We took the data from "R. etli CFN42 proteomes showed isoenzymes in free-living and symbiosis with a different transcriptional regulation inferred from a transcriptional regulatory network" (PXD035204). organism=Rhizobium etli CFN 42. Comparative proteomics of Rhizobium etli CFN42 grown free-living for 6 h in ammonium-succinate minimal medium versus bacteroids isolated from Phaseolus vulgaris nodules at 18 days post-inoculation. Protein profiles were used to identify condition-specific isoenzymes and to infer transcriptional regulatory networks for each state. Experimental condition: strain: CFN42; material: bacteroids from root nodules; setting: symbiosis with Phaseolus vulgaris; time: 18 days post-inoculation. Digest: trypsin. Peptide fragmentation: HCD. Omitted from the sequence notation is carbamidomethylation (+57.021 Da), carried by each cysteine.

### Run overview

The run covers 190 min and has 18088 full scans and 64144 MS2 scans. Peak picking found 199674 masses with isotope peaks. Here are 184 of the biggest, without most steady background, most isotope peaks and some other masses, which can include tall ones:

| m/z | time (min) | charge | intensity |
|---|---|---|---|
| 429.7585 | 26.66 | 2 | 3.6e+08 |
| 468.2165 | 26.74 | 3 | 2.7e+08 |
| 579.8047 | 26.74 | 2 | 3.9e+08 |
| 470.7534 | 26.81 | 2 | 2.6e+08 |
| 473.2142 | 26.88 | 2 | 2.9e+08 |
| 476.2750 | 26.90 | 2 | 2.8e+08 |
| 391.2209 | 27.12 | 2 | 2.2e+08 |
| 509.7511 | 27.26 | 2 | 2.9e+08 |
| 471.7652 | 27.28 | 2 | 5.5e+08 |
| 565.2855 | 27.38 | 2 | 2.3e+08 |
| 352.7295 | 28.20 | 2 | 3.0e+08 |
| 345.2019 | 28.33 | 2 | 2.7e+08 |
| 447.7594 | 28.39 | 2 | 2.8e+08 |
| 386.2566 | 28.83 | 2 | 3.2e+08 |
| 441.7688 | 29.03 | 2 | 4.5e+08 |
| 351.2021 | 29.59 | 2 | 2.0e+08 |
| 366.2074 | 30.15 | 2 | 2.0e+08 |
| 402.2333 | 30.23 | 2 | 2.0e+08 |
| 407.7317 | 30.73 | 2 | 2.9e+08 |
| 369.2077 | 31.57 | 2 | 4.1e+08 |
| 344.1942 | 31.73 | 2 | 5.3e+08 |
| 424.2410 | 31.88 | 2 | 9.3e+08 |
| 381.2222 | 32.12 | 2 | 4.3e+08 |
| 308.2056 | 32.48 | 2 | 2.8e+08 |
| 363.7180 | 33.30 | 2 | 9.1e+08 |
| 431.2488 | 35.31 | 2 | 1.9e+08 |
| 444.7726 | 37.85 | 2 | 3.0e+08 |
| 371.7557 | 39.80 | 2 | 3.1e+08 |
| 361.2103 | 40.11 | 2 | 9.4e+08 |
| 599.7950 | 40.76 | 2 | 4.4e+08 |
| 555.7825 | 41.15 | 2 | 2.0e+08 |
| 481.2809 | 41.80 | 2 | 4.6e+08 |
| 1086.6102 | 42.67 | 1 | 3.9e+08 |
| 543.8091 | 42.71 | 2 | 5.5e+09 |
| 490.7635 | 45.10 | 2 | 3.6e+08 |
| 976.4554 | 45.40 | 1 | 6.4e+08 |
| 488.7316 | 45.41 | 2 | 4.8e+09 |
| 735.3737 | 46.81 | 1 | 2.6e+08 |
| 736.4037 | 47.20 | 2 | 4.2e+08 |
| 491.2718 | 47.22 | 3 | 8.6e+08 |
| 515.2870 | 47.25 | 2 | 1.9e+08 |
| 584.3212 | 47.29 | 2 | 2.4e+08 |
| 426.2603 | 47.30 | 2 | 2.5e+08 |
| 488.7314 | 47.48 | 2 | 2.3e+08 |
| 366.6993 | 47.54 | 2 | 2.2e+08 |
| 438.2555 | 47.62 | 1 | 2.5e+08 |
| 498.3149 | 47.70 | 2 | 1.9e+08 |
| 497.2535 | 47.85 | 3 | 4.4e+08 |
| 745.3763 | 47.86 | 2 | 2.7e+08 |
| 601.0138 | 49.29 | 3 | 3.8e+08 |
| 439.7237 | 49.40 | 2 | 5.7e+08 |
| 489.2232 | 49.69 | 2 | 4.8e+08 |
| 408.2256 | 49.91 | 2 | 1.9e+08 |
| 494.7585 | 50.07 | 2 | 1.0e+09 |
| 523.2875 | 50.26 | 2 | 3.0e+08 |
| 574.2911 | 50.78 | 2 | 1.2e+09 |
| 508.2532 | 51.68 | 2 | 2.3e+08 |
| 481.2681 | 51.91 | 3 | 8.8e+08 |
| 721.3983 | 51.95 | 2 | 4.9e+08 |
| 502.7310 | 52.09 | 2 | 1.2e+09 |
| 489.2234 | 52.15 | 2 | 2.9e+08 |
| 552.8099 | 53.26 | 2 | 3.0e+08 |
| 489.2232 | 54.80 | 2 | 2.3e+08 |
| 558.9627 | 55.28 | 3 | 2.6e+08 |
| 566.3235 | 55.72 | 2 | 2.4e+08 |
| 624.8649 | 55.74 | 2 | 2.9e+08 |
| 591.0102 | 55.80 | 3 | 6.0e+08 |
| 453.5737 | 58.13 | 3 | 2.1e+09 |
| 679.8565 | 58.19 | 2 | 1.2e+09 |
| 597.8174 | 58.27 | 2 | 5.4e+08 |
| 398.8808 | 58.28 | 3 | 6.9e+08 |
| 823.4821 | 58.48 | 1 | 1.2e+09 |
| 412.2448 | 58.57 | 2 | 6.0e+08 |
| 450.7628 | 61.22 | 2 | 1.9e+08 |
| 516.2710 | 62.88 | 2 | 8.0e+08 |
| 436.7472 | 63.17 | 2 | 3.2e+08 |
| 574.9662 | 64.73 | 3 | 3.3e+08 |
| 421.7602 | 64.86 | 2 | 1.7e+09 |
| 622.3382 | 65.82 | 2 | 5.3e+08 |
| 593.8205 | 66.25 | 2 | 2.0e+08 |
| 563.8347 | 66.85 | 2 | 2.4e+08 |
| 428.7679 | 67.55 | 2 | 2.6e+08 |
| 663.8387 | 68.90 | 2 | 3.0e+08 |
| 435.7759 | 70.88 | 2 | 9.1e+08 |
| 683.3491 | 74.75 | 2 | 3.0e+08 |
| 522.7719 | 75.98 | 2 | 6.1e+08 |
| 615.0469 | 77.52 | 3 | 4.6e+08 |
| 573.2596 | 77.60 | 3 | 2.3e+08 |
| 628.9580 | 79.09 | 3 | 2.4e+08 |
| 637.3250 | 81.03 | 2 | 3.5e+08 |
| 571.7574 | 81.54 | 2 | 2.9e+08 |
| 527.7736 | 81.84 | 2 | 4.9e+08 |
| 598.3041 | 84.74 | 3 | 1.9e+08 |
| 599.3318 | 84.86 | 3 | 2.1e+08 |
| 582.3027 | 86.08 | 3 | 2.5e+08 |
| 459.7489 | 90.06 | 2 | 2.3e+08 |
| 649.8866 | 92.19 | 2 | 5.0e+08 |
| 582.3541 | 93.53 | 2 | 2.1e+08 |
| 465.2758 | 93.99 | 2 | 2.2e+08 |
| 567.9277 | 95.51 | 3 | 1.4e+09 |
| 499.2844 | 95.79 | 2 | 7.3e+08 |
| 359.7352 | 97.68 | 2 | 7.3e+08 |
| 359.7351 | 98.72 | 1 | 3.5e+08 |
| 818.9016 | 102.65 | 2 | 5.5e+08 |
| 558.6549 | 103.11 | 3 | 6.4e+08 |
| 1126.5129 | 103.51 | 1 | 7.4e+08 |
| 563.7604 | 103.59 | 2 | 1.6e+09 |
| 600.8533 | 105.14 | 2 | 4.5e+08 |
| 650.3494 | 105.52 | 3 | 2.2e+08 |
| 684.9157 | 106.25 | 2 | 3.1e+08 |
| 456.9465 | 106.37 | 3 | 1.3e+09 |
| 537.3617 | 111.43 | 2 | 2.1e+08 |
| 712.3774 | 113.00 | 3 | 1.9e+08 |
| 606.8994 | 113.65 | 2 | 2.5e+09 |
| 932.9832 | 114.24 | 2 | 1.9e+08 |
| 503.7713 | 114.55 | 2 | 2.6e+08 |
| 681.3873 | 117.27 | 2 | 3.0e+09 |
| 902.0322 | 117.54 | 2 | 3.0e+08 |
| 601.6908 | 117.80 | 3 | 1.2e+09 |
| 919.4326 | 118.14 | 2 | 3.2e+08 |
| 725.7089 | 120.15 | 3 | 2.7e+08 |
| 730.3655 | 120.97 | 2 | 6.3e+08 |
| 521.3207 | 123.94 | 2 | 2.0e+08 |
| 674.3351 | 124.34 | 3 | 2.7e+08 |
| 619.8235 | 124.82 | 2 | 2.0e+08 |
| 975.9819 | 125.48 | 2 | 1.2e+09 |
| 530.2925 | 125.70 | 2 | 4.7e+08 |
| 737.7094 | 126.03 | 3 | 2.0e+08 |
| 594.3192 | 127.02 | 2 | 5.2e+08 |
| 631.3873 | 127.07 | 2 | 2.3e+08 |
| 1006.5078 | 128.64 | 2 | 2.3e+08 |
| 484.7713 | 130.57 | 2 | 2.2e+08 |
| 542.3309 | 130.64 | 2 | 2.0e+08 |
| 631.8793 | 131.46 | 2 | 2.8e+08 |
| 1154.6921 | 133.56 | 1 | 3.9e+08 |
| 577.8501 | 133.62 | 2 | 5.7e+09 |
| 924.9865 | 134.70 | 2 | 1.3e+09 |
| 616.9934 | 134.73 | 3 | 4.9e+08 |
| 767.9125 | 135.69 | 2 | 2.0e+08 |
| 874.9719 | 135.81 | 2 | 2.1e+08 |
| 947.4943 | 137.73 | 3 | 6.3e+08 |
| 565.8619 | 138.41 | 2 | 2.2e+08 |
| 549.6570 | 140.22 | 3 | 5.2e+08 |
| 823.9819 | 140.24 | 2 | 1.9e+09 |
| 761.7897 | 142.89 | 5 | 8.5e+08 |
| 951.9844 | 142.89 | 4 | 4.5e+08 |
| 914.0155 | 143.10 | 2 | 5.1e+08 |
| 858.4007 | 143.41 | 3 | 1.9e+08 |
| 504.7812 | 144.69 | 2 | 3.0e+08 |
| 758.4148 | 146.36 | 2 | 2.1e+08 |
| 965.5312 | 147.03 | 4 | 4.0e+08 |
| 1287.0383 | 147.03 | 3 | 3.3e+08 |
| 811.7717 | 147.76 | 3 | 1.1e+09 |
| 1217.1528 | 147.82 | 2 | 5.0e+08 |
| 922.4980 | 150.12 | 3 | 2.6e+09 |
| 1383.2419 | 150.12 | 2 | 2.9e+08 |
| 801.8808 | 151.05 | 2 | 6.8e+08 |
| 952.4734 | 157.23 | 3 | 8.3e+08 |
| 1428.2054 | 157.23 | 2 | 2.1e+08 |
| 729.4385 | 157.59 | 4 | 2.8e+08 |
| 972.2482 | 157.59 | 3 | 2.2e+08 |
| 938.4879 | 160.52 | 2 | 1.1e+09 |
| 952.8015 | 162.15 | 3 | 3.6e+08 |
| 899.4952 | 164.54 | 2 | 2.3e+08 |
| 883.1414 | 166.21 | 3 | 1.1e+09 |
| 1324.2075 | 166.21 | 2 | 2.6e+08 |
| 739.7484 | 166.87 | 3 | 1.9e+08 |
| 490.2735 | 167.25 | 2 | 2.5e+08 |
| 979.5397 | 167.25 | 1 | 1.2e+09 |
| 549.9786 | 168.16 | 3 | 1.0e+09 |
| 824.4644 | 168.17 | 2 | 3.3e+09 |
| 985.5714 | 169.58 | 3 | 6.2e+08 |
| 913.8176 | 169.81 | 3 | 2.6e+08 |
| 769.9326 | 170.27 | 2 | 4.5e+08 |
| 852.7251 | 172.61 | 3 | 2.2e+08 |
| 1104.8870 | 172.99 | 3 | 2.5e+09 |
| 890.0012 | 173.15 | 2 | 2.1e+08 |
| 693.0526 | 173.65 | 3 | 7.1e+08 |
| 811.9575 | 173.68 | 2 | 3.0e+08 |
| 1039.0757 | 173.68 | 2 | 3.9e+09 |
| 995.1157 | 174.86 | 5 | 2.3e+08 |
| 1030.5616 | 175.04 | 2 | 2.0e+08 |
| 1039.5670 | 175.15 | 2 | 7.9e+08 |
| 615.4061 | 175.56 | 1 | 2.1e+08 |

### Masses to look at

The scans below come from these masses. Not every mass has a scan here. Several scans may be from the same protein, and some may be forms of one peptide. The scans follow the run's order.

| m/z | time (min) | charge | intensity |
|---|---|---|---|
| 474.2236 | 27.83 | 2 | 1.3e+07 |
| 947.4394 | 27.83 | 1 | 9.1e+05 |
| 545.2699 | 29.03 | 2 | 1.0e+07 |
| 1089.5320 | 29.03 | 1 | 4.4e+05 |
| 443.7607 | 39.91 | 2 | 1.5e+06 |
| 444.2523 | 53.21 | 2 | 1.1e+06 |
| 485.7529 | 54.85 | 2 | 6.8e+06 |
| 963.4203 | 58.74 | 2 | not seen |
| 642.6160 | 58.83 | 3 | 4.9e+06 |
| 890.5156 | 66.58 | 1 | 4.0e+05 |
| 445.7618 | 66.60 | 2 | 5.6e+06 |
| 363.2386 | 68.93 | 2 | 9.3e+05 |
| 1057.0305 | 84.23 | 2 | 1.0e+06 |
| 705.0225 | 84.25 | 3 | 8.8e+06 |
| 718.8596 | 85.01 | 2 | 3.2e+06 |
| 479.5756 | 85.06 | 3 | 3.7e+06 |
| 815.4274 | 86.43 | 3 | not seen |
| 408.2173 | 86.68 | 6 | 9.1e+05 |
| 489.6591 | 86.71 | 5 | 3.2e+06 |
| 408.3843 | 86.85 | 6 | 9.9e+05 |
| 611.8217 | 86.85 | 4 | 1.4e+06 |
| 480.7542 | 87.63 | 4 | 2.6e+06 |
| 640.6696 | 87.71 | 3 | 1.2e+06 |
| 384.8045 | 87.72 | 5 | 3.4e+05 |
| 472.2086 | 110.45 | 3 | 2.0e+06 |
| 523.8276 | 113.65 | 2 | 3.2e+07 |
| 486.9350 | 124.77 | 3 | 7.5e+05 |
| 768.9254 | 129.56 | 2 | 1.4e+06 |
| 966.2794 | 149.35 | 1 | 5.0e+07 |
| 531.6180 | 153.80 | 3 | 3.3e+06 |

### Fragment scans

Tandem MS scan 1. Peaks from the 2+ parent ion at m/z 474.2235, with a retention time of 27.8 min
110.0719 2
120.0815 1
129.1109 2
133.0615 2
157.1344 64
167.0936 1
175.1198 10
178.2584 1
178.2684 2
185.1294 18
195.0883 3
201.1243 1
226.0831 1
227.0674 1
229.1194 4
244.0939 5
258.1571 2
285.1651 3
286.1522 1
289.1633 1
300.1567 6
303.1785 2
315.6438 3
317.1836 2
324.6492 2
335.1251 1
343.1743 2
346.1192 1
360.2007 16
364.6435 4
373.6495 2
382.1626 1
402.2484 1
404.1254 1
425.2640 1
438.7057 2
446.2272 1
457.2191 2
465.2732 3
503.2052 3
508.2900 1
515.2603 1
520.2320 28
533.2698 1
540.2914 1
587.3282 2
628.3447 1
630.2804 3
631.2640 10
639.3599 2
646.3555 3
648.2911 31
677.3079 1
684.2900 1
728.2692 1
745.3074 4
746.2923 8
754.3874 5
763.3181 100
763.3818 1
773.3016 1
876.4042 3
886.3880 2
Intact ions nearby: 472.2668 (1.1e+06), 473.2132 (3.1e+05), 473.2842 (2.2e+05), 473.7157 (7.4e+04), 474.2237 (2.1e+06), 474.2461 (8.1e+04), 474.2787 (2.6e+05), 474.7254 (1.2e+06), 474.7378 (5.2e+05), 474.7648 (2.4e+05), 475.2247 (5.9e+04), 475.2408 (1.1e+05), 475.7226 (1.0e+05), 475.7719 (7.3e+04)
Peak labels: {"763.32": "y6", "157.13": "a2", "648.29": "y5", "520.23": "y4", "185.13": "b2", "360.20": "y3", "631.26": "y5-NH3", "175.12": "y1", "746.29": "y6-NH3", "300.16": "b3", "244.09": "internal-DQ", "229.12": "internal-LD", "745.31": "y6-H2O", "876.40": "y7", "503.21": "y4-NH3", "303.18": "y2", "438.71": "y7++", "324.65": "y5++", "373.65": "y6-NH3++", "343.17": "y3-NH3", "201.12": "internal-LD-CO", "404.13": "internal-DQC", "382.16": "y6++", "346.12": "internal-QCG", "286.15": "y2-NH3"}
Leading candidate: ALDQCGQR
Posterior probability: 0.99

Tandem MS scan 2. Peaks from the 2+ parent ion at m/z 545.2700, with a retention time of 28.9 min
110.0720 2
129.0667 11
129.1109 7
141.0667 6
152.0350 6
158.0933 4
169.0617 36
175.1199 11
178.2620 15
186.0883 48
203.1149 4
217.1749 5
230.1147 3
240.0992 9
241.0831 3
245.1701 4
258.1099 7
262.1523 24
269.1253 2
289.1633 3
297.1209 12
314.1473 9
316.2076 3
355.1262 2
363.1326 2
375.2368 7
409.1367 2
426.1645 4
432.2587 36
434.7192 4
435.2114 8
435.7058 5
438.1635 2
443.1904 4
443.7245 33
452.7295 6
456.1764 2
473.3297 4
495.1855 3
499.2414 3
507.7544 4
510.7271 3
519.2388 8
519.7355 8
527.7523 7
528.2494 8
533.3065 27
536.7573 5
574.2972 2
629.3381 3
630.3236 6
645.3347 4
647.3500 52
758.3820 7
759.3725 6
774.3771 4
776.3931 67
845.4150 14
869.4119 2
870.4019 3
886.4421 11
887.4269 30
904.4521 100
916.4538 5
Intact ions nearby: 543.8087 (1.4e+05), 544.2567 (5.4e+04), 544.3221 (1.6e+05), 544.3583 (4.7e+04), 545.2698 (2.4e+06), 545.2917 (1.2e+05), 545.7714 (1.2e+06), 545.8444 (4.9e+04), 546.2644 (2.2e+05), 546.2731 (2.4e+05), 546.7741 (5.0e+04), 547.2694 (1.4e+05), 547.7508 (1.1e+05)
Peak labels: {"904.45": "y8", "776.39": "y7", "647.35": "y6", "186.09": "b2", "432.26": "y4", "169.06": "b2-NH3", "443.72": "y8-H2O++", "887.43": "y8-NH3", "533.31": "y5", "262.15": "y2", "297.12": "b3-NH3", "175.12": "y1", "886.44": "y8-H2O", "314.15": "b3", "240.10": "internal-QE-H2O", "375.24": "y3", "758.38": "y7-H2O", "258.11": "internal-QE", "759.37": "y7-NH3", "630.32": "y6-NH3", "452.73": "y8++", "536.76": "parent-NH3++", "507.75": "y9-H2O++", "443.19": "b4", "158.09": "a2", "426.16": "b4-NH3", "629.34": "y6-H2O", "230.11": "internal-QE-CO"}
Leading candidate: GQQENTGLSR
Posterior probability: 0.99

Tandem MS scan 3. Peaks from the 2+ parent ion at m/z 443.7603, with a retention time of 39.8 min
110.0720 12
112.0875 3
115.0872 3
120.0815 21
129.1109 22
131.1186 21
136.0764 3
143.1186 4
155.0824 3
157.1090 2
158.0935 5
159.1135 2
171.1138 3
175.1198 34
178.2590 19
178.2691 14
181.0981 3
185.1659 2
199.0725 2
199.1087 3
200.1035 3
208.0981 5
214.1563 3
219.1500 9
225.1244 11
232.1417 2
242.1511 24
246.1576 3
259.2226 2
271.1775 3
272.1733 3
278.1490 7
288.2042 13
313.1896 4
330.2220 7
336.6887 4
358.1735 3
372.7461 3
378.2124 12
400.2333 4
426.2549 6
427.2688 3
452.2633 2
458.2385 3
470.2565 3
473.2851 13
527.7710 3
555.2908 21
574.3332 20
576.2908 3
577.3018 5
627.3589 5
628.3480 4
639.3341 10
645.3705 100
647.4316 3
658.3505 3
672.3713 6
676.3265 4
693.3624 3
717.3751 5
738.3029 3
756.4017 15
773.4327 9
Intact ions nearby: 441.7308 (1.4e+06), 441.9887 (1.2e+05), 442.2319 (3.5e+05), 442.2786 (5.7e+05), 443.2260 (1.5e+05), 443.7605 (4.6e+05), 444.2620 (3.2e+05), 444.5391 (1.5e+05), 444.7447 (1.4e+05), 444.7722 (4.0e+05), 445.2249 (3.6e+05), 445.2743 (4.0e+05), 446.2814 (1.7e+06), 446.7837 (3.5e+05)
Peak labels: {"645.37": "y6", "175.12": "y1", "242.15": "b2", "574.33": "y5", "756.40": "y7-NH3", "288.20": "y2", "473.29": "y4", "378.21": "y7-H2O++", "225.12": "b2-NH3", "773.43": "y7", "627.36": "y6-H2O", "158.09": "y1-NH3", "313.19": "b3", "628.35": "y6-NH3", "214.16": "a2", "271.18": "y2-NH3", "358.17": "internal-QATG", "200.10": "internal-QA", "112.09": "imm R-NH3", "157.11": "y1-H2O"}
Leading candidate: LQATGQLR
Posterior probability: 0.99

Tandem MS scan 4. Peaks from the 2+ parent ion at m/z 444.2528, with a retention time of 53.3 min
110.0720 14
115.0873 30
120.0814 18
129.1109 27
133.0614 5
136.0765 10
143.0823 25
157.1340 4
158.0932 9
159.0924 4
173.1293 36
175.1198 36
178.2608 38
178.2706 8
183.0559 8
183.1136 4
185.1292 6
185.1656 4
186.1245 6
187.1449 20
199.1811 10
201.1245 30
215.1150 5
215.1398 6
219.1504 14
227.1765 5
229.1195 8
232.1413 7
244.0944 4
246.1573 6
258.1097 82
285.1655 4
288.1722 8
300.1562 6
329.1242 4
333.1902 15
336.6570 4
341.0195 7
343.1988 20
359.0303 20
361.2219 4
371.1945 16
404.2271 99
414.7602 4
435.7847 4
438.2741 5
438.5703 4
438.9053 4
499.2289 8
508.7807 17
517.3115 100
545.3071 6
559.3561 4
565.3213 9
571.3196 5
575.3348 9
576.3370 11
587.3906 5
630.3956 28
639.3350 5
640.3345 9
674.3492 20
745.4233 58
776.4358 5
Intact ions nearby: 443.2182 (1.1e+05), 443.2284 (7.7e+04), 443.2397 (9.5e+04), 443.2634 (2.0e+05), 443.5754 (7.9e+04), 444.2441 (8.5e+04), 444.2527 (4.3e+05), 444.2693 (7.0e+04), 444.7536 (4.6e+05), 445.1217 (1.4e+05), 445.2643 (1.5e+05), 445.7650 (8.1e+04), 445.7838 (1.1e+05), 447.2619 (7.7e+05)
Peak labels: {"517.31": "y5", "404.23": "y4", "258.11": "b3", "745.42": "y7", "175.12": "y1", "115.09": "a2", "201.12": "internal-DL-CO", "630.40": "y6", "143.08": "b2", "343.20": "a4", "371.19": "b4", "333.19": "y3", "199.18": "internal-LI-CO", "158.09": "y1-NH3", "229.12": "internal-DL", "232.14": "y2", "300.16": "internal-ADL", "185.13": "internal-IA", "227.18": "internal-LI", "215.12": "y2-NH3", "157.13": "internal-IA-CO"}
Leading candidate: AADLIATGR
Posterior probability: 0.99

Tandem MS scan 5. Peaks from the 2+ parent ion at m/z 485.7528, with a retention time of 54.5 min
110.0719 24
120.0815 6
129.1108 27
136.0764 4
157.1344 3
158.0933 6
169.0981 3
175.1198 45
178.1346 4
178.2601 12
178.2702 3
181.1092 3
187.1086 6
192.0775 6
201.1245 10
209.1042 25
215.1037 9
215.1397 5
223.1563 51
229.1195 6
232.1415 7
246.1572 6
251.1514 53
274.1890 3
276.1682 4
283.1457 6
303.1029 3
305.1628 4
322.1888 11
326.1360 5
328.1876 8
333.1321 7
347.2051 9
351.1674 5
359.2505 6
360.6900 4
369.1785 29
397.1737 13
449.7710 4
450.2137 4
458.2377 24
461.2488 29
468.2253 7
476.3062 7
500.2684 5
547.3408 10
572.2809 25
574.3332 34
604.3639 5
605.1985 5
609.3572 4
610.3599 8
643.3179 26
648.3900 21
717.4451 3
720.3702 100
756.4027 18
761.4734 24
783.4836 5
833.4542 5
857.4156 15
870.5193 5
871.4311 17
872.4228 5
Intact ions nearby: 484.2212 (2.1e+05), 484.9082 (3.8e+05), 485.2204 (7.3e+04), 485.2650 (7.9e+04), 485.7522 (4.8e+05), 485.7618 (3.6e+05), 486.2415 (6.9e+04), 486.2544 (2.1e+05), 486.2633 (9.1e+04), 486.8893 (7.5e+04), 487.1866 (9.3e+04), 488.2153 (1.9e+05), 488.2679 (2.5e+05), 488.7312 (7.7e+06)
Peak labels: {"175.12": "y1", "643.32": "y6", "572.28": "y5", "458.24": "y4", "756.40": "y7", "871.43": "y8", "215.10": "b2", "328.19": "b3", "232.14": "y2", "158.09": "y1-NH3", "187.11": "a2"}
Leading candidate: VDLANPEGR
Posterior probability: 0.60
Close rivals: VDIANPEGR - 0.40
Leucine and isoleucine cannot be told apart here.

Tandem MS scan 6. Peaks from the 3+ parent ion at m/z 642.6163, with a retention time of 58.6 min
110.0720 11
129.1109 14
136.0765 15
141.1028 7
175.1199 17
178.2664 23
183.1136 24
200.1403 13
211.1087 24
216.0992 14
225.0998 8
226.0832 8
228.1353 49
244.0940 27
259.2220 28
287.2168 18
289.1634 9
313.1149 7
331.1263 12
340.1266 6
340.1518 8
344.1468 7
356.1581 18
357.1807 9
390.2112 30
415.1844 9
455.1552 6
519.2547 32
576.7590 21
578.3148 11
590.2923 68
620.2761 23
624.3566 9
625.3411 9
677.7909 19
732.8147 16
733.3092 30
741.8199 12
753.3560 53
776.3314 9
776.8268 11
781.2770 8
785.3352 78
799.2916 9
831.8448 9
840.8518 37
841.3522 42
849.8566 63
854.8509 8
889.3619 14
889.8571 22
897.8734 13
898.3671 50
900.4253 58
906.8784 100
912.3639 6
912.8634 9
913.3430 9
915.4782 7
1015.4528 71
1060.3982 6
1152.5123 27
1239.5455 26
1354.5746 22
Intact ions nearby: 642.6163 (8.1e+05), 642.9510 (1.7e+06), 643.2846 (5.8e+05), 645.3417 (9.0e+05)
Peak labels: {"906.88": "y15++", "785.34": "y13++", "1015.45": "y8", "590.29": "y5", "849.86": "y14++", "900.43": "y7", "753.36": "y6", "898.37": "y15-NH3++", "228.14": "b2", "841.35": "y14-NH3++", "840.85": "y14-H2O++", "519.25": "y4", "733.31": "y12-NH3++", "390.21": "y3", "244.09": "internal-NE", "1152.51": "y9", "1239.55": "y10", "211.11": "b2-NH3", "620.28": "y10++", "1354.57": "y11", "576.76": "y9++", "677.79": "y11++", "175.12": "y1", "732.81": "y12-H2O++", "136.08": "imm Y", "216.10": "internal-SQ", "897.87": "y15-H2O++", "200.14": "a2", "331.13": "internal-NES", "741.82": "y12++", "776.83": "y13-NH3++", "110.07": "imm H", "357.18": "b3", "776.33": "y13-H2O++", "289.16": "y2", "226.08": "internal-NE-H2O", "225.10": "internal-SH", "340.15": "b3-NH3", "313.11": "internal-NES-H2O", "340.13": "internal-DSH", "455.16": "internal-DSHD"}
Leading candidate: INESQDSHDFYAETNR
Posterior probability: 0.99

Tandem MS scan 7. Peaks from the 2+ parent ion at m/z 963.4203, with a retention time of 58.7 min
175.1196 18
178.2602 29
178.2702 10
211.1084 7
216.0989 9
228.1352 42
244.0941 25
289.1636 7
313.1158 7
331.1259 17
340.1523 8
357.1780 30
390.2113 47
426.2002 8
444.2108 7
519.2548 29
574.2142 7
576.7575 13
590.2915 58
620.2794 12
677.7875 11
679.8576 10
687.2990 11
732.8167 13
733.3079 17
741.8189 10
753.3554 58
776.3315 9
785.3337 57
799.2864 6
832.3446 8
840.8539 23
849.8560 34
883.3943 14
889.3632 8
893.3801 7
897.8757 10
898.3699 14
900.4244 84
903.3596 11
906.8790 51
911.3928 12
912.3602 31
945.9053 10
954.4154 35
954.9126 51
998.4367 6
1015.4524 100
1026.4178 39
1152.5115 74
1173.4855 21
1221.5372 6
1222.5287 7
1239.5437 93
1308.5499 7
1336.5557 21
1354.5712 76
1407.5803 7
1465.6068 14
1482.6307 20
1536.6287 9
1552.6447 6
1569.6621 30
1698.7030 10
The same neutral mass as scan 6, at another charge and at about the same time. Recurring here: scan 6's y10, y10++, y11, y11++, y12++, y13++, y14++ and y15++.
Peak labels: {"1015.45": "y8", "1239.54": "y10", "900.42": "y7", "1354.57": "y11", "1152.51": "y9", "590.29": "y5", "753.36": "y6", "785.33": "y13++", "954.91": "parent-NH3++", "906.88": "y15++", "390.21": "y3", "228.14": "b2", "1026.42": "b9", "954.42": "parent-H2O++", "849.86": "y14++", "1569.66": "y13", "357.18": "b3", "519.25": "y4", "244.09": "internal-NE", "840.85": "y14-H2O++", "1336.56": "b11", "1173.49": "b10", "1482.63": "y12", "175.12": "y1", "331.13": "internal-NES", "733.31": "y12-NH3++", "1465.61": "y12-NH3", "883.39": "y7-NH3", "898.37": "y15-NH3++", "576.76": "y9++", "732.82": "y12-H2O++", "620.28": "y10++", "911.39": "b8", "677.79": "y11++", "687.30": "b6", "741.82": "y12++", "897.88": "y15-H2O++", "1698.70": "y14", "216.10": "internal-SQ", "1536.63": "b13", "776.33": "y13-H2O++", "340.15": "b3-NH3", "426.20": "b4-H2O", "211.11": "b2-NH3", "893.38": "b8-H2O", "1407.58": "b12", "313.12": "internal-NES-H2O", "289.16": "y2", "444.21": "b4", "1308.55": "a11", "1552.64": "y13-NH3", "1221.54": "y10-H2O"}
Leading candidate: INESQDSHDFYAETNR
Posterior probability: 0.99

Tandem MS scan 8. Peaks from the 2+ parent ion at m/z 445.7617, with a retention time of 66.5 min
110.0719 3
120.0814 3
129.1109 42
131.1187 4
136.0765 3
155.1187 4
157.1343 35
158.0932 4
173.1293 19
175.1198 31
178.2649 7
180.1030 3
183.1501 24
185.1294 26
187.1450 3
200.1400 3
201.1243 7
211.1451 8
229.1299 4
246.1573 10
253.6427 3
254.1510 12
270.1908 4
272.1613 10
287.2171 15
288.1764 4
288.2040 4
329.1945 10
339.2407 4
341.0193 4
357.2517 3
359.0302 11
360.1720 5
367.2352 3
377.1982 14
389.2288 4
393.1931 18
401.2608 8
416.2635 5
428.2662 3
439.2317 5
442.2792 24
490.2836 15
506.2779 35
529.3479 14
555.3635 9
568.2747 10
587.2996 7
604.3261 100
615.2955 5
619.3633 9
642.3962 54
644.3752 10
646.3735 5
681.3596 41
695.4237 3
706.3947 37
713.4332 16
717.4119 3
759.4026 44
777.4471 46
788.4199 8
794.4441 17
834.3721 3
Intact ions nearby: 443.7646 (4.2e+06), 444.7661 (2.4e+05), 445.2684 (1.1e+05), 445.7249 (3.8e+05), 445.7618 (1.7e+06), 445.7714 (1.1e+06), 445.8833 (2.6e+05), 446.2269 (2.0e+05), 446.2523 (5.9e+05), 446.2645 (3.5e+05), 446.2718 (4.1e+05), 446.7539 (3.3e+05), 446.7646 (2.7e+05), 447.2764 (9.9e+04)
Peak labels: {"642.40": "y6-CH4SO", "706.39": "y6", "157.13": "a2", "506.28": "y4", "175.12": "y1", "185.13": "b2", "442.28": "y4-CH4SO", "393.19": "y3", "713.43": "y7-CH4SO", "254.15": "b3-H2O", "329.19": "y3-CH4SO", "272.16": "b3", "555.36": "y5-CH4SO", "619.36": "y5", "158.09": "y1-NH3", "367.24": "b4-H2O", "253.64": "y4++"}
Leading candidate: LASIIAM[+15.9949]R
Posterior probability: 0.95
Close rivals: LASIIM[+15.9949]AR - 0.05
The peaks leave doubt about the order of one residue pair.

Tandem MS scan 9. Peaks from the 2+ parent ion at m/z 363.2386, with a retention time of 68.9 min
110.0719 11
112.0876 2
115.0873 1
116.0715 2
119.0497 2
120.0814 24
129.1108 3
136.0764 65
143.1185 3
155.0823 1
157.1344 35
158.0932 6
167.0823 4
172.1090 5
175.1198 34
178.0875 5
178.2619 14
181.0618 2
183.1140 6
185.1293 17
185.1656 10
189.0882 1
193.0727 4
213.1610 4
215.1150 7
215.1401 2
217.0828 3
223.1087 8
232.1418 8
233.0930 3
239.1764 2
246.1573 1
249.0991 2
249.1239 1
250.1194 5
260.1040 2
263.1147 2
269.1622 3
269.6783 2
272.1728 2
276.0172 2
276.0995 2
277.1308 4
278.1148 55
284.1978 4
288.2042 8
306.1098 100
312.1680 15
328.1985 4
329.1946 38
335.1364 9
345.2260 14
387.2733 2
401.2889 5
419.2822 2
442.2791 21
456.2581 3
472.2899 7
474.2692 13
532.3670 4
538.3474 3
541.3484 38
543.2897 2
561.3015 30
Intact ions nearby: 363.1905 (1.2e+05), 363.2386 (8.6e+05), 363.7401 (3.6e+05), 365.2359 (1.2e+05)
Peak labels: {"329.19": "y3", "541.35": "y5", "157.13": "a2", "175.12": "y1", "442.28": "y4", "185.13": "b2", "312.17": "y3-NH3", "232.14": "y2", "215.12": "y2-NH3", "158.09": "y1-NH3", "284.20": "b3", "112.09": "imm R-NH3"}
Leading candidate: ALVIPGR
Posterior probability: 0.99

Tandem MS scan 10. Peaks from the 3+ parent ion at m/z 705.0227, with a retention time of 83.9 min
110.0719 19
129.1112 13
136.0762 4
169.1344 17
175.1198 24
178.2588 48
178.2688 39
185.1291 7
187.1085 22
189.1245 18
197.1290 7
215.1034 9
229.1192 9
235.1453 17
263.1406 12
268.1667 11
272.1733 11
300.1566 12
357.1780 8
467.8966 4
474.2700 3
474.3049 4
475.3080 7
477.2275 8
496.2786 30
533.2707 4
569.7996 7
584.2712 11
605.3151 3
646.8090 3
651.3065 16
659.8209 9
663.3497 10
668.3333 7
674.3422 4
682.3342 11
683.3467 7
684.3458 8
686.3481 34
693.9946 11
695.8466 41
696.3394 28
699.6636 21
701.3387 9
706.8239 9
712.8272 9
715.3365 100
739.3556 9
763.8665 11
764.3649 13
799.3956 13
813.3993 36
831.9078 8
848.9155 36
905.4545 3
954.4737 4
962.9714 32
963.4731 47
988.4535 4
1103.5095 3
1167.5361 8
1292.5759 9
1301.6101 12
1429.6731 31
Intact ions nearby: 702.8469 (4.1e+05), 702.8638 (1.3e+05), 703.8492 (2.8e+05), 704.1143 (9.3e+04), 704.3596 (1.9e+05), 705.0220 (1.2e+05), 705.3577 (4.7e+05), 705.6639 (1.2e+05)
Peak labels: {"715.34": "b13++", "963.47": "b18++ isotope", "848.92": "b16++", "813.40": "b15++", "962.97": "b18++", "1429.67": "b13", "496.28": "internal-PVALD", "110.07": "imm H", "189.12": "y2", "235.15": "a2", "651.31": "b12++", "764.36": "b14++ isotope", "263.14": "b2", "300.16": "internal-ALD", "1301.61": "b12", "268.17": "internal-PVA", "763.87": "b14++", "739.36": "b7", "706.82": "b13-NH3++", "136.08": "imm Y", "905.45": "b17++"}
Leading candidate: VYAGPNHPHEAQQPVALDVA
Posterior probability: 0.90

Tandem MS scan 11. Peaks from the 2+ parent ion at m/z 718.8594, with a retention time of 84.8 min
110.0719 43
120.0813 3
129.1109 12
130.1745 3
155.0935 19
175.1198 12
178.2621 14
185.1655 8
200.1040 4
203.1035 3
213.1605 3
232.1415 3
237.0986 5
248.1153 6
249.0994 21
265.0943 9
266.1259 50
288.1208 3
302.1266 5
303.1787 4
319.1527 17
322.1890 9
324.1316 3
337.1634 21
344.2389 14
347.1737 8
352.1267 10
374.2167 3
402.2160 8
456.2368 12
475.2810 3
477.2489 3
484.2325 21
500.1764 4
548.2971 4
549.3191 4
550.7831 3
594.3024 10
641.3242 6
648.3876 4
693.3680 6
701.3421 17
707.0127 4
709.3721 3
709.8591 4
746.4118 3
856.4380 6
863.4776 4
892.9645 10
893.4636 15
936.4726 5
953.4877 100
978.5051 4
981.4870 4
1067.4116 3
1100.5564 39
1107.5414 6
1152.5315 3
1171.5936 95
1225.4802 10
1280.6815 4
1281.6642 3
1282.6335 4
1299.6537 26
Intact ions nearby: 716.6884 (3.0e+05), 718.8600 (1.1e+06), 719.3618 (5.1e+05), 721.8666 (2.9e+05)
Peak labels: {"953.49": "y9", "1171.59": "y11", "266.13": "b2", "110.07": "imm H", "1100.56": "y10", "1299.65": "y12", "249.10": "b2-NH3", "337.16": "b3", "484.23": "b4", "319.15": "b3-H2O", "175.12": "y1", "456.24": "a4", "594.30": "y6", "347.17": "internal-QAF", "693.37": "y7", "248.12": "b2-H2O", "856.44": "y8", "1282.63": "y12-NH3", "200.10": "internal-QA", "303.18": "y3", "709.86": "parent-H2O++", "477.25": "y9++", "550.78": "y10++", "120.08": "imm F", "232.14": "y2", "374.22": "y4"}
Leading candidate: HQAFPYVGYAAGR
Posterior probability: 0.99

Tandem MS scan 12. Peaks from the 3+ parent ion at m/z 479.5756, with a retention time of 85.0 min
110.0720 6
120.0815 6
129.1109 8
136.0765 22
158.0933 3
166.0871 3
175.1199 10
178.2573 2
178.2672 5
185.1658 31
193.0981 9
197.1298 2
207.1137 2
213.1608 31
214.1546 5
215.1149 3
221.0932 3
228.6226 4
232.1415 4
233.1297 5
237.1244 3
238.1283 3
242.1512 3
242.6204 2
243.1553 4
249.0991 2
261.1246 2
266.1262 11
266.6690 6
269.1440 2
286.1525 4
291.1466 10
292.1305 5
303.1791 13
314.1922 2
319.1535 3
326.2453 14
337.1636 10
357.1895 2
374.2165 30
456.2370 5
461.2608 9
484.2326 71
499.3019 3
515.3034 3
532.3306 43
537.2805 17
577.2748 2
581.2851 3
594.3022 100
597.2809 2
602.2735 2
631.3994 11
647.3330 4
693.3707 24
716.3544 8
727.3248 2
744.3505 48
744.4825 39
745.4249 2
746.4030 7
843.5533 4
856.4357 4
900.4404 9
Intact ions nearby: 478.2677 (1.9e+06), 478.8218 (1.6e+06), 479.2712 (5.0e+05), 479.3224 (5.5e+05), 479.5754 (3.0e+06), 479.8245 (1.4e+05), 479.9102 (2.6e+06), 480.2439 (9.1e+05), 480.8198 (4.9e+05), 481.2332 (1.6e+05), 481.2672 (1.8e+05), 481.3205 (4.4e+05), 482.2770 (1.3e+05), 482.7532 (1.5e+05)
Same neutral mass as scan 11, at another charge and at about the same time. Recurring here: scan 11's b4, y1, y2, y3, y4, y6, y7 and y8.
Peak labels: {"594.30": "y6", "484.23": "b4", "744.35": "b6", "374.22": "y4", "693.37": "y7", "136.08": "imm Y", "537.28": "y5", "303.18": "y3", "266.13": "b2", "337.16": "b3", "291.15": "b5++", "175.12": "y1", "193.10": "internal-GY-CO", "900.44": "b8", "716.35": "a6", "120.08": "imm F", "110.07": "imm H", "456.24": "a4", "233.13": "internal-PY-CO", "292.13": "internal-GYA", "856.44": "y8", "286.15": "y3-NH3", "232.14": "y2", "319.15": "b3-H2O", "215.11": "y2-NH3", "238.13": "a2", "581.29": "b5", "158.09": "y1-NH3", "221.09": "internal-GY", "357.19": "y4-NH3", "249.10": "b2-NH3", "577.27": "y6-NH3", "727.32": "b6-NH3", "261.12": "internal-PY", "269.14": "y5++", "242.62": "b4++"}
Leading candidate: HQAFPYVGYAAGR
Posterior probability: 0.99

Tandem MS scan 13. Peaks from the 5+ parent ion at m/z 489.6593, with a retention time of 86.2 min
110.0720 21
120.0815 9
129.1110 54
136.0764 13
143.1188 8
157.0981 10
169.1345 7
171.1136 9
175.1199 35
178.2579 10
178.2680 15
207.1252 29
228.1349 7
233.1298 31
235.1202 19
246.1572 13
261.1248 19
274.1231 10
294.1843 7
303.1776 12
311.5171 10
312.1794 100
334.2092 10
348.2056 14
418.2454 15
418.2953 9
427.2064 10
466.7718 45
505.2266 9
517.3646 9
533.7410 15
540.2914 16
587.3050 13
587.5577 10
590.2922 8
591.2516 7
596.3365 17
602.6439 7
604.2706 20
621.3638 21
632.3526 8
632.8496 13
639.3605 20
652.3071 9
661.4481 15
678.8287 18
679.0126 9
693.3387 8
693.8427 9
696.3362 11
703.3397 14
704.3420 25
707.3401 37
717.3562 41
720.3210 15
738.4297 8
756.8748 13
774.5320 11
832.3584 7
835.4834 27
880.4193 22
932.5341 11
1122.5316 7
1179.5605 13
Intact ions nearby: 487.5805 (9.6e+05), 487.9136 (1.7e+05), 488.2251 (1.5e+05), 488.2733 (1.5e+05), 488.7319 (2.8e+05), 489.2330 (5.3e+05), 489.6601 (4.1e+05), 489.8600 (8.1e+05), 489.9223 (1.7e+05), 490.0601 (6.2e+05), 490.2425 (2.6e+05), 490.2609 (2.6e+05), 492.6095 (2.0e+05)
Peak labels: {"312.18": "y2", "466.77": "y8++", "175.12": "y1", "835.48": "y7", "621.36": "internal-PPVVLD", "110.07": "imm H", "639.36": "y5", "540.29": "y4", "418.25": "y7++", "348.21": "internal-PHL", "136.08": "imm Y", "756.87": "b13++", "932.53": "y8", "157.10": "b2", "427.21": "y3", "311.52": "y8+++", "738.43": "y6", "294.18": "internal-PPV", "602.64": "b16+++"}
Leading candidate: VGPDRENYPHLPHPPVVLDHR
Posterior probability: 0.90

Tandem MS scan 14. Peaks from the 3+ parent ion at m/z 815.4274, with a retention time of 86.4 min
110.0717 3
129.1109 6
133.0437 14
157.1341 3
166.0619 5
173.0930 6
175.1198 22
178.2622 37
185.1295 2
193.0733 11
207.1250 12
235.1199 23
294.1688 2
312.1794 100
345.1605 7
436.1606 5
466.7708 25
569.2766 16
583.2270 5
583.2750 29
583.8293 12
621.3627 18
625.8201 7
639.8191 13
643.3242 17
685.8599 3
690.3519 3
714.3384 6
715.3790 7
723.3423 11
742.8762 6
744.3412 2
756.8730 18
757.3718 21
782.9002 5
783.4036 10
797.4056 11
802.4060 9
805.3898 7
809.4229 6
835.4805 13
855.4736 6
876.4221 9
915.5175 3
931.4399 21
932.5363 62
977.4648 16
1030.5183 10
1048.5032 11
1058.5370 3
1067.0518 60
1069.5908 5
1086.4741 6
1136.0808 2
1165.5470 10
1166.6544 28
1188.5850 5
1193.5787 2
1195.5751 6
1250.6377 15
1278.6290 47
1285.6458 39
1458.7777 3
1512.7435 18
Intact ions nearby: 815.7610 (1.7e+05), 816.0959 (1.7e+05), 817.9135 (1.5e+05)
Same neutral mass as scan 13, in a different charge state and at about the same time. Shared peaks include that scan's b13++, y1, y2, y7, y8 and y8++.
Peak labels: {"312.18": "y2", "932.54": "y8", "1067.05": "b19++", "1278.63": "b11", "583.28": "b10++", "1166.65": "y10", "466.77": "y8++", "235.12": "internal-PH", "175.12": "y1", "757.37": "b13++ isotope", "931.44": "b8", "756.87": "b13++", "621.36": "internal-PPVVLD", "1512.74": "b13", "1250.64": "a11", "835.48": "y7", "639.82": "b11++", "207.13": "internal-PH-CO", "583.83": "y10++", "1165.55": "b10", "809.42": "parent-H2O+++", "1069.59": "y9", "1058.54": "b19-NH3++", "915.52": "y8-NH3", "110.07": "imm H", "1136.08": "y19-NH3++", "294.17": "y2-H2O"}
Leading candidate: VGPDRENYPHLPHPPVVLDHR
Posterior probability: 0.90

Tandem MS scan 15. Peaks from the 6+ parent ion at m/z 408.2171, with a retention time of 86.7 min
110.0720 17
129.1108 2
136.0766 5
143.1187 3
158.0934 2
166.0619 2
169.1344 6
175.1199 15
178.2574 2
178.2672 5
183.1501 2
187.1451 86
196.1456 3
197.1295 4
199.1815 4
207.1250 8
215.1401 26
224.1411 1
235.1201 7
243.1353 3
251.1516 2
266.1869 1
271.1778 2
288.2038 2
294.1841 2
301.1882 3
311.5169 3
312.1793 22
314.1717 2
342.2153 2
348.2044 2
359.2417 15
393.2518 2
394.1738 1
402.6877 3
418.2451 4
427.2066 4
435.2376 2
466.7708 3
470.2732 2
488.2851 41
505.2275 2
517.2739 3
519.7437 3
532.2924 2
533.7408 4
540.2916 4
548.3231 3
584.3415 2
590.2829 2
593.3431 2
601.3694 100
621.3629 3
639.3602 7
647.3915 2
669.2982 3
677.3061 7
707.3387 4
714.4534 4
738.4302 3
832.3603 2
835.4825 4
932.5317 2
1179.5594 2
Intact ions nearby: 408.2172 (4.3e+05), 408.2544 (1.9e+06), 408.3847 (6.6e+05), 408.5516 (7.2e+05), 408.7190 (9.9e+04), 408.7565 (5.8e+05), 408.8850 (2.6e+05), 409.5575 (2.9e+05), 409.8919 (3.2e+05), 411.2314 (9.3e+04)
Same neutral mass as scan 13, at another charge. Recurring here: scan 13's y4, y5, y6, y7, y7++, y8, y8++ and y8+++.
Peak labels: {"312.18": "y2", "110.07": "imm H", "175.12": "y1", "639.36": "y5", "136.08": "imm Y", "427.21": "y3", "835.48": "y7", "418.25": "y7++", "540.29": "y4", "311.52": "y8+++", "738.43": "y6", "466.77": "y8++", "158.09": "y1-NH3", "932.53": "y8"}
Leading candidate: VGPDRENYPHLPHPPVVLDHR
Posterior probability: 0.90

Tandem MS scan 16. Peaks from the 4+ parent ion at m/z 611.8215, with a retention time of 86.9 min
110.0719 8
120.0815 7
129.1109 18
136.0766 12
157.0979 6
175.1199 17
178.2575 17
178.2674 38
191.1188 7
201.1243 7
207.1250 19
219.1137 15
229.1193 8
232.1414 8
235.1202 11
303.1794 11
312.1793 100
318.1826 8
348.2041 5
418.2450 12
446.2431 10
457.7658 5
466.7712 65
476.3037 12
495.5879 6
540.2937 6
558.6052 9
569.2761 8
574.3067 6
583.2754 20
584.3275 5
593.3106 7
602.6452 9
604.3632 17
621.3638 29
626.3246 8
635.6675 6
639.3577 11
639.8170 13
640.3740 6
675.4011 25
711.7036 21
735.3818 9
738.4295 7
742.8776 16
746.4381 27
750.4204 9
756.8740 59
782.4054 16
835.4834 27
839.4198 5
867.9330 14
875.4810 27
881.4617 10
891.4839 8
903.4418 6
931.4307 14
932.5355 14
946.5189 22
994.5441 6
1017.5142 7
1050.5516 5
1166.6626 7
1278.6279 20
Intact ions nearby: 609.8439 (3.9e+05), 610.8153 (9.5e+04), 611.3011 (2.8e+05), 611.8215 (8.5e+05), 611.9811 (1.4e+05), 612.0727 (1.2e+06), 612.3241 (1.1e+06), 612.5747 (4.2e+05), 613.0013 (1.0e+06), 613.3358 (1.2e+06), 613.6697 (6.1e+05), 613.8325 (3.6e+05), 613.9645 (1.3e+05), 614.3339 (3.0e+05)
Same neutral mass as scan 15, in a different charge state and at about the same time. Shared peaks include scan 15's y2, y4, y5, y6, y7, y7++, y8 and y8++.
Peak labels: {"312.18": "y2", "466.77": "y8++", "756.87": "b13++", "621.36": "internal-PPVVLD", "835.48": "y7", "711.70": "b19+++", "583.28": "b10++", "1278.63": "b11", "207.13": "internal-PH-CO", "175.12": "y1", "782.41": "y20+++", "931.43": "b8", "932.54": "y8", "639.82": "b11++", "136.08": "imm Y", "418.25": "y7++", "639.36": "y5", "235.12": "internal-PH", "602.65": "b16+++", "110.07": "imm H", "229.12": "internal-LD", "738.43": "y6", "201.12": "internal-LD-CO", "540.29": "y4", "157.10": "b2", "903.44": "a8", "635.67": "b17+++", "640.37": "y11++", "457.77": "y8-H2O++", "348.20": "internal-PHL"}
Leading candidate: VGPDRENYPHLPHPPVVLDHR
Posterior probability: 0.99

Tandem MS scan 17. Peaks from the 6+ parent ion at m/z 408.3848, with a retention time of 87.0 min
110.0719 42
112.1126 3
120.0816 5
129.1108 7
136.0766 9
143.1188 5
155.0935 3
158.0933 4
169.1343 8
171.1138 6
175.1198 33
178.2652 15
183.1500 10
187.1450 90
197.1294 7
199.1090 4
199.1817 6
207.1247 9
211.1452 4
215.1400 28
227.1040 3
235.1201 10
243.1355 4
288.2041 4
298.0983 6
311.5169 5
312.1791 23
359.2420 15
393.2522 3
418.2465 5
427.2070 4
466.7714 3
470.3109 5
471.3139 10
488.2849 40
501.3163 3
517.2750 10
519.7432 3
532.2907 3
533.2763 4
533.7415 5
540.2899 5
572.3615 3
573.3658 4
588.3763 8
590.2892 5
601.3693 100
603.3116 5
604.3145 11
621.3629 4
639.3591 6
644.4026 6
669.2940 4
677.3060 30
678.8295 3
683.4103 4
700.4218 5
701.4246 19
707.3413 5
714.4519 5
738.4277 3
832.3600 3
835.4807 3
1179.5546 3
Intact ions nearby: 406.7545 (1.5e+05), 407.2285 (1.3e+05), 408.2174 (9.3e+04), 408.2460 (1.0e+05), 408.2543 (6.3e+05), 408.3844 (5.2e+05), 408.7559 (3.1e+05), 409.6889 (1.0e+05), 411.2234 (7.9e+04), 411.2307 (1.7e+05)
Peak labels: {"110.07": "imm H", "175.12": "y1", "312.18": "y2", "136.08": "imm Y", "639.36": "y5", "540.29": "y4", "418.25": "y7++", "311.52": "y8+++", "621.36": "internal-PPVVLD", "158.09": "y1-NH3", "427.21": "y3", "466.77": "y8++", "835.48": "y7", "738.43": "y6", "393.25": "internal-PPVV"}
Leading candidate: VGPDRENYPHLPHPPVVLDHR at M+1
Posterior probability: 0.90

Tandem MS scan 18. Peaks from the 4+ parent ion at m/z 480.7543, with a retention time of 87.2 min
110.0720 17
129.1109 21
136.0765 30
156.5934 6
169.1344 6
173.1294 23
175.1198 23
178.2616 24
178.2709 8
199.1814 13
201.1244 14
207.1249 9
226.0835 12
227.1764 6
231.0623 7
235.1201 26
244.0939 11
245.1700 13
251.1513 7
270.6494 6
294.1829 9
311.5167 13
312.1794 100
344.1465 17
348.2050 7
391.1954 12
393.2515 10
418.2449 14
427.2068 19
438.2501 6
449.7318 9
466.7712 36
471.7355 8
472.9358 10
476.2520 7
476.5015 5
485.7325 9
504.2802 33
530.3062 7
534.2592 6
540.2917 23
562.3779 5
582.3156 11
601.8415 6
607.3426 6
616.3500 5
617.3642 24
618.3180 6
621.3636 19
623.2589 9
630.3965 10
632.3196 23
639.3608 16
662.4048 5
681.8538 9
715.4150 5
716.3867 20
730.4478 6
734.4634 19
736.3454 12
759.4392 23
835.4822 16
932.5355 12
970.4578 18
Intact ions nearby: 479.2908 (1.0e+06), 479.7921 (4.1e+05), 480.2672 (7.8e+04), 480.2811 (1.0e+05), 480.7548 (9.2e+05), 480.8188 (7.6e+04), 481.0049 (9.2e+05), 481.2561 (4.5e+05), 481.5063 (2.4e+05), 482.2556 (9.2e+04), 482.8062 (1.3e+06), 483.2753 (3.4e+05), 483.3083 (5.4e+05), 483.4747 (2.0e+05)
Relative to scan 16, this peptide measures about 524.27 Da lighter. The peaks in common include scan 16's y1, y2, y4, y5, y7, y7++, y8 and y8++.
Peak labels: {"312.18": "y2", "466.77": "y8++", "136.08": "imm Y", "235.12": "internal-PH", "540.29": "y4", "175.12": "y1", "632.32": "b11-H2O++", "427.21": "y3", "621.36": "internal-PPVVLD", "970.46": "b8-H2O", "110.07": "imm H", "835.48": "y7", "639.36": "y5", "418.24": "y7++", "311.52": "y8+++", "226.08": "b2-H2O", "932.54": "y8", "736.35": "b6-H2O", "244.09": "b2", "582.32": "internal-PHLPH", "393.25": "internal-PPVV", "472.94": "y12+++", "485.73": "b8-H2O++", "681.85": "b12-H2O++", "623.26": "b5-H2O", "207.12": "internal-PH-CO", "294.18": "internal-PPV", "348.21": "internal-PHL", "476.25": "parent-H2O++++", "251.15": "internal-HL", "534.26": "b9-H2O++", "156.59": "y2++", "270.65": "y4++", "476.50": "parent-NH3++++"}
Leading candidate: ENYPHLPHPPVVLDHR
Posterior probability: 0.99

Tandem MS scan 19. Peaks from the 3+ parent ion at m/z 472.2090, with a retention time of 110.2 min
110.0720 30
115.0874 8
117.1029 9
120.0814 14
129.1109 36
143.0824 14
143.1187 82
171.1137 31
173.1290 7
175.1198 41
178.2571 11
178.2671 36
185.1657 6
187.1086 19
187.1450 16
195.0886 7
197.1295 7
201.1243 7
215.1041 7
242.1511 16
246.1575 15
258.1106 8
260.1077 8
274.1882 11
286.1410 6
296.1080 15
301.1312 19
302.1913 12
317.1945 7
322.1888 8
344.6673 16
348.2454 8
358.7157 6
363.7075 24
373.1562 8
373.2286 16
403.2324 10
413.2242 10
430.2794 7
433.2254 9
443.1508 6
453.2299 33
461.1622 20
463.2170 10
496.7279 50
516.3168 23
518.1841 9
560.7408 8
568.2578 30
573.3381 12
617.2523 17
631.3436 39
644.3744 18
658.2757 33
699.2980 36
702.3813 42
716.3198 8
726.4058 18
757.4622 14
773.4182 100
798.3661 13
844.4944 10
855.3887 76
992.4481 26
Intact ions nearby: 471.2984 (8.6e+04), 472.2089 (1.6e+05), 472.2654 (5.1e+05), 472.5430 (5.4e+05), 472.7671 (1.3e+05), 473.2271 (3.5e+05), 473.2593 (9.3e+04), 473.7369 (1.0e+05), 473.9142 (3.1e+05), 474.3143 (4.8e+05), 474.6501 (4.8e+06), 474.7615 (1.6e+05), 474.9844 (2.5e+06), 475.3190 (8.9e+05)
Peak labels: {"855.39": "y7", "496.73": "y8++", "175.12": "y1", "699.30": "y5", "658.28": "y10++", "453.23": "y3", "110.07": "imm H", "568.26": "y4", "992.45": "y8", "461.16": "internal-CYH", "617.25": "b5", "120.08": "imm F", "798.37": "y6", "518.18": "internal-CYHG", "716.32": "b6", "322.19": "y2", "260.11": "b2"}
Leading candidate: VCYHGVMDMFR
Posterior probability: 0.99

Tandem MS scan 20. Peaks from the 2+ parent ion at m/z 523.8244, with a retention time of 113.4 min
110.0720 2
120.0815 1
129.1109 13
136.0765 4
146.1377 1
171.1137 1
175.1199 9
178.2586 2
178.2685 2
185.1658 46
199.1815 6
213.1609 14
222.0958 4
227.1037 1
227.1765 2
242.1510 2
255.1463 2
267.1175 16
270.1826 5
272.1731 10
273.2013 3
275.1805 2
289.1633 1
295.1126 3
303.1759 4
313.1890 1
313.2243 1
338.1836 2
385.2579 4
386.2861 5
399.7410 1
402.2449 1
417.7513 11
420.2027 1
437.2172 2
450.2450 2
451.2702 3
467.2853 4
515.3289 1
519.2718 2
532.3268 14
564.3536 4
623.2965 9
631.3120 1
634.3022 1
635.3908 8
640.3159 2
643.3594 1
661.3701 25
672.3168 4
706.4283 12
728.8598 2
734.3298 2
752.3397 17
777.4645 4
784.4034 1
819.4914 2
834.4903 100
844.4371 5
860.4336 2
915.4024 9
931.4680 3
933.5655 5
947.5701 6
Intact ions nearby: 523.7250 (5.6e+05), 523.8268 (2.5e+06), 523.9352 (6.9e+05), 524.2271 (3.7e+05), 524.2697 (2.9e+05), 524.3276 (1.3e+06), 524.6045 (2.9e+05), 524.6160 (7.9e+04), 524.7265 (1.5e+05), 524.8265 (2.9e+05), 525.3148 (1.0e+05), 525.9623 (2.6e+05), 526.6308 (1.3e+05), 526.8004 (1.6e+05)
Peak labels: {"834.49": "y8", "185.17": "a2", "213.16": "b2", "706.43": "y6", "417.75": "y8++", "175.12": "y1", "635.39": "y5", "947.57": "y9", "270.18": "b3", "564.35": "y4", "777.46": "y7", "136.08": "imm Y", "451.27": "y3", "242.15": "internal-LGA", "171.11": "internal-LG", "313.19": "internal-LGAA"}
Leading candidate: VLGAAAIYLR
Posterior probability: 0.99
Further peaks fit a co-eluting peptide: MYEWFDR (2+, m/z 523.73): b2 295.11, y3 437.22, y4 623.30, y5 752.34, y6 915.40

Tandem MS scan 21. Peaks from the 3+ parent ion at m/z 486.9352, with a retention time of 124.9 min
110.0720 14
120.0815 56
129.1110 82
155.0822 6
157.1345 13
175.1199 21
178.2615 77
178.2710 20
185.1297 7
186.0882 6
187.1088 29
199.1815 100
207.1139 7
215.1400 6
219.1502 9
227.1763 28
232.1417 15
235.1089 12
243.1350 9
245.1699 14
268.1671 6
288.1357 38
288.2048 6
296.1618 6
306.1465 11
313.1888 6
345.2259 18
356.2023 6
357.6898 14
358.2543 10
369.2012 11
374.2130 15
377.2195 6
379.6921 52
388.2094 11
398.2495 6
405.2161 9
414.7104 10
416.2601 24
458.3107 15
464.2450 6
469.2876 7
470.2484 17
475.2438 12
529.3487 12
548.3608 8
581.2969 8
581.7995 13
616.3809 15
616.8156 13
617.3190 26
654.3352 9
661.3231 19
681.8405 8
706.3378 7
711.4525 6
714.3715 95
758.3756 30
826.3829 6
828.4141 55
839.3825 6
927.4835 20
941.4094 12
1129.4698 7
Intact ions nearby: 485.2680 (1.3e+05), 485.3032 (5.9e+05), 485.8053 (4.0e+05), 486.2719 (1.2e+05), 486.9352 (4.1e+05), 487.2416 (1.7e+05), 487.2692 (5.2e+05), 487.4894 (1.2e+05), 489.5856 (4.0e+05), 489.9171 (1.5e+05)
Peak labels: {"199.18": "a2", "714.37": "y6", "120.08": "imm F", "828.41": "y7", "288.14": "internal-ASF-H2O", "227.18": "b2", "617.32": "y5", "175.12": "y1", "927.48": "y8", "470.25": "y4", "232.14": "y2", "357.69": "y6++", "110.07": "imm H", "157.13": "internal-IA-CO", "616.82": "y11++", "235.11": "internal-SF", "306.15": "internal-ASF", "369.20": "y3", "414.71": "y7++", "405.22": "internal-ASFV", "581.30": "y10++", "185.13": "internal-IA", "207.11": "internal-SF-CO", "464.25": "y8++"}
Leading candidate: LIASFVNPFTHGR
Posterior probability: 0.99

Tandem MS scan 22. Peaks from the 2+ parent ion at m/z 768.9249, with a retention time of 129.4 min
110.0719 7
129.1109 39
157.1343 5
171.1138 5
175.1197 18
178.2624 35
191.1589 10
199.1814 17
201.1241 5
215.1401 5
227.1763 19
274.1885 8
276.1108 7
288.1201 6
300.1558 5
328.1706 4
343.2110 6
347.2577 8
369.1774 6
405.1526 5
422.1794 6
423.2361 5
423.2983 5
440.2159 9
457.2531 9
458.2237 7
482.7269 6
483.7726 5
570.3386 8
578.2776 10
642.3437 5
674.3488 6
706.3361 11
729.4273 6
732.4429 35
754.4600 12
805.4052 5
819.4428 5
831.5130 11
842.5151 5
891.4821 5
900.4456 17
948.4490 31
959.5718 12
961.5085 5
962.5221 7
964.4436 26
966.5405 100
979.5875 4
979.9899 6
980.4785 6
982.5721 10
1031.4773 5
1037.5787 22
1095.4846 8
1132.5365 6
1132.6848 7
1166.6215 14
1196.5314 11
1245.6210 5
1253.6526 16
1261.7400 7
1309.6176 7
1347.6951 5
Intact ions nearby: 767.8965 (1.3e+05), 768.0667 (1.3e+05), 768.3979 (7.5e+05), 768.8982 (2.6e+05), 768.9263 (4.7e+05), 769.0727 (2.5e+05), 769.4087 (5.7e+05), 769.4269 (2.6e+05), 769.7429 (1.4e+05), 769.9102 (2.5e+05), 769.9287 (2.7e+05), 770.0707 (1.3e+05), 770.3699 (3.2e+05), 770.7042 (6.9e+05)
Peak labels: {"966.54": "y9", "1037.58": "y10", "175.12": "y1", "1253.65": "y12", "1166.62": "y11", "754.46": "y7", "457.25": "y4", "570.34": "y5", "343.21": "y3", "288.12": "internal-SEA", "300.16": "internal-DAI", "171.11": "b2", "483.77": "y9++"}
Leading candidate: IGLSEAPDAIINPAR
Posterior probability: 0.99

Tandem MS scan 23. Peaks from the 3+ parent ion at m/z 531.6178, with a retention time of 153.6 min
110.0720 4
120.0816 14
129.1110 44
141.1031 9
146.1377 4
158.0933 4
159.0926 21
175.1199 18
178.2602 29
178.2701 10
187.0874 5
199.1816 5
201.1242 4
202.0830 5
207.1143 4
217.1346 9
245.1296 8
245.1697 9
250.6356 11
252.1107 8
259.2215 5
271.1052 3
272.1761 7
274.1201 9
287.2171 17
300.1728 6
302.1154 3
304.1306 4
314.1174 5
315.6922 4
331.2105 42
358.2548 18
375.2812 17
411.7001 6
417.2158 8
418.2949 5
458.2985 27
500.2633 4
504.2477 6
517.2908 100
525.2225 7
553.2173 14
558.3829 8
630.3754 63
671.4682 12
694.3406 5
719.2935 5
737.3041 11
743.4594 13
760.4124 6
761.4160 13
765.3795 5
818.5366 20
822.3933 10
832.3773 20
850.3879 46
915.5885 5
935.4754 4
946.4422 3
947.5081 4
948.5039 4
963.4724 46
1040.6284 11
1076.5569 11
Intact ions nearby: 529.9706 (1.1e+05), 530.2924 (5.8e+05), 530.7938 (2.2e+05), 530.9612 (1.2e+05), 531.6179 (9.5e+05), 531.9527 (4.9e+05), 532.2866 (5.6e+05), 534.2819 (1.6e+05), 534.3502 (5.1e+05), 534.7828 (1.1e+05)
Peak labels: {"517.29": "y4", "630.38": "y5", "850.39": "b7", "963.47": "b8", "331.21": "y3", "159.09": "imm W", "832.38": "b7-H2O", "175.12": "y1", "553.22": "b4", "743.46": "y6", "737.30": "b6", "1040.63": "y9", "1076.56": "b9", "250.64": "y4-NH3++", "822.39": "a7", "274.12": "a2", "252.11": "internal-NH", "272.18": "internal-IW-CO", "525.22": "a4", "300.17": "internal-IW", "719.29": "b6-H2O", "500.26": "y4-NH3", "110.07": "imm H", "201.12": "internal-SI", "935.48": "a8", "158.09": "y1-NH3", "315.69": "y5++", "946.44": "b8-NH3", "302.12": "b2"}
Leading candidate: DWNHPSIIIWGVR
Posterior probability: 0.99

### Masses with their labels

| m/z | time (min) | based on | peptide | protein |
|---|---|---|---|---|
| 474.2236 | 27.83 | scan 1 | ALDQCGQR | lacZ2 |
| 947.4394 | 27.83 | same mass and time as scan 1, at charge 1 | ALDQCGQR | lacZ2 |
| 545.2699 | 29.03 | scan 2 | GQQENTGLSR | lacZ2 |
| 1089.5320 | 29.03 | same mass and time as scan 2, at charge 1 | GQQENTGLSR | lacZ2 |
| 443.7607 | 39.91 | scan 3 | LQATGQLR | Probable L-iditol 2-dehydrogenase protein (Q2K604) |
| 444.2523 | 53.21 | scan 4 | AADLIATGR | Probable L-iditol 2-dehydrogenase protein (Q2K604) |
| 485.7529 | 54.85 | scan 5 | VDLANPEGR (I or L uncertain) | lacZ2 |
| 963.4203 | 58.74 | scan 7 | INESQDSHDFYAETNR | lacZ2 |
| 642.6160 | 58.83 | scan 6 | INESQDSHDFYAETNR | lacZ2 |
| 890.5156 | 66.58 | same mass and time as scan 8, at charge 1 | LASIIAM[+15.9949]R | rplM |
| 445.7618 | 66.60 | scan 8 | LASIIAM[+15.9949]R | rplM |
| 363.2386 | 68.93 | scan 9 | ALVIPGR | Probable L-iditol 2-dehydrogenase protein (Q2K604) |
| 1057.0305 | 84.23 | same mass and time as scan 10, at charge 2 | VYAGPNHPHEAQQPVALDVA | rplM |
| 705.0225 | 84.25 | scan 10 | VYAGPNHPHEAQQPVALDVA | rplM |
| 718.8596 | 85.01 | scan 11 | HQAFPYVGYAAGR | lacZ2 |
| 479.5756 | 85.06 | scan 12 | HQAFPYVGYAAGR | lacZ2 |
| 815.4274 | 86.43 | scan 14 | VGPDRENYPHLPHPPVVLDHR | lacZ2 |
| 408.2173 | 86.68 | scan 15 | VGPDRENYPHLPHPPVVLDHR | lacZ2 |
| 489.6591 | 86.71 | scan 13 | VGPDRENYPHLPHPPVVLDHR | lacZ2 |
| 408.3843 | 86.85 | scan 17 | VGPDRENYPHLPHPPVVLDHR at M+1 | lacZ2 |
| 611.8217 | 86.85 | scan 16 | VGPDRENYPHLPHPPVVLDHR | lacZ2 |
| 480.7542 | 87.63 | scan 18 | ENYPHLPHPPVVLDHR | lacZ2 |
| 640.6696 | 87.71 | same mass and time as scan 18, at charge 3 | ENYPHLPHPPVVLDHR | lacZ2 |
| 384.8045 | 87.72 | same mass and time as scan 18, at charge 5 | ENYPHLPHPPVVLDHR | lacZ2 |
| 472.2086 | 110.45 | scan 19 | VCYHGVMDMFR | lacZ2 |
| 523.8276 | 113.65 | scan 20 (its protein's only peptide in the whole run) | VLGAAAIYLR | ybeY (rests on one peptide) |
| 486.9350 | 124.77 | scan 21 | LIASFVNPFTHGR | Probable L-iditol 2-dehydrogenase protein (Q2K604) |
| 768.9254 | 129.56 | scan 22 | IGLSEAPDAIINPAR | Probable L-iditol 2-dehydrogenase protein (Q2K604) |
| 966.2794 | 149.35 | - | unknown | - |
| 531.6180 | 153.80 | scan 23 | DWNHPSIIIWGVR | lacZ2 |

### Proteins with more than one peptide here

- Scans 1, 2, 5, 6, 7, 11, 12, 13, 14, 15, 16, 17, 18, 19 and 23: 9 peptides of Beta-D-galactosidase protein (lacZ2, Q2K3X6). These scans cover residues 178-186, 283-295, 366-394, 445-454, 522-532, 592-612 and 677-684 of its 748 residues.
- Scans 3, 4, 9, 21 and 22: 5 peptides of Probable L-iditol 2-dehydrogenase protein (RHE_CH02965, Q2K604). These scans cover residues 6-13, 283-304, 315-329 and 335-341 of its 342 residues.
- Scans 8 and 10: 2 peptides of Large ribosomal subunit protein uL13 (rplM, Q2K9W3). These scans cover residues 28-35 and 125-144 of its 154 residues.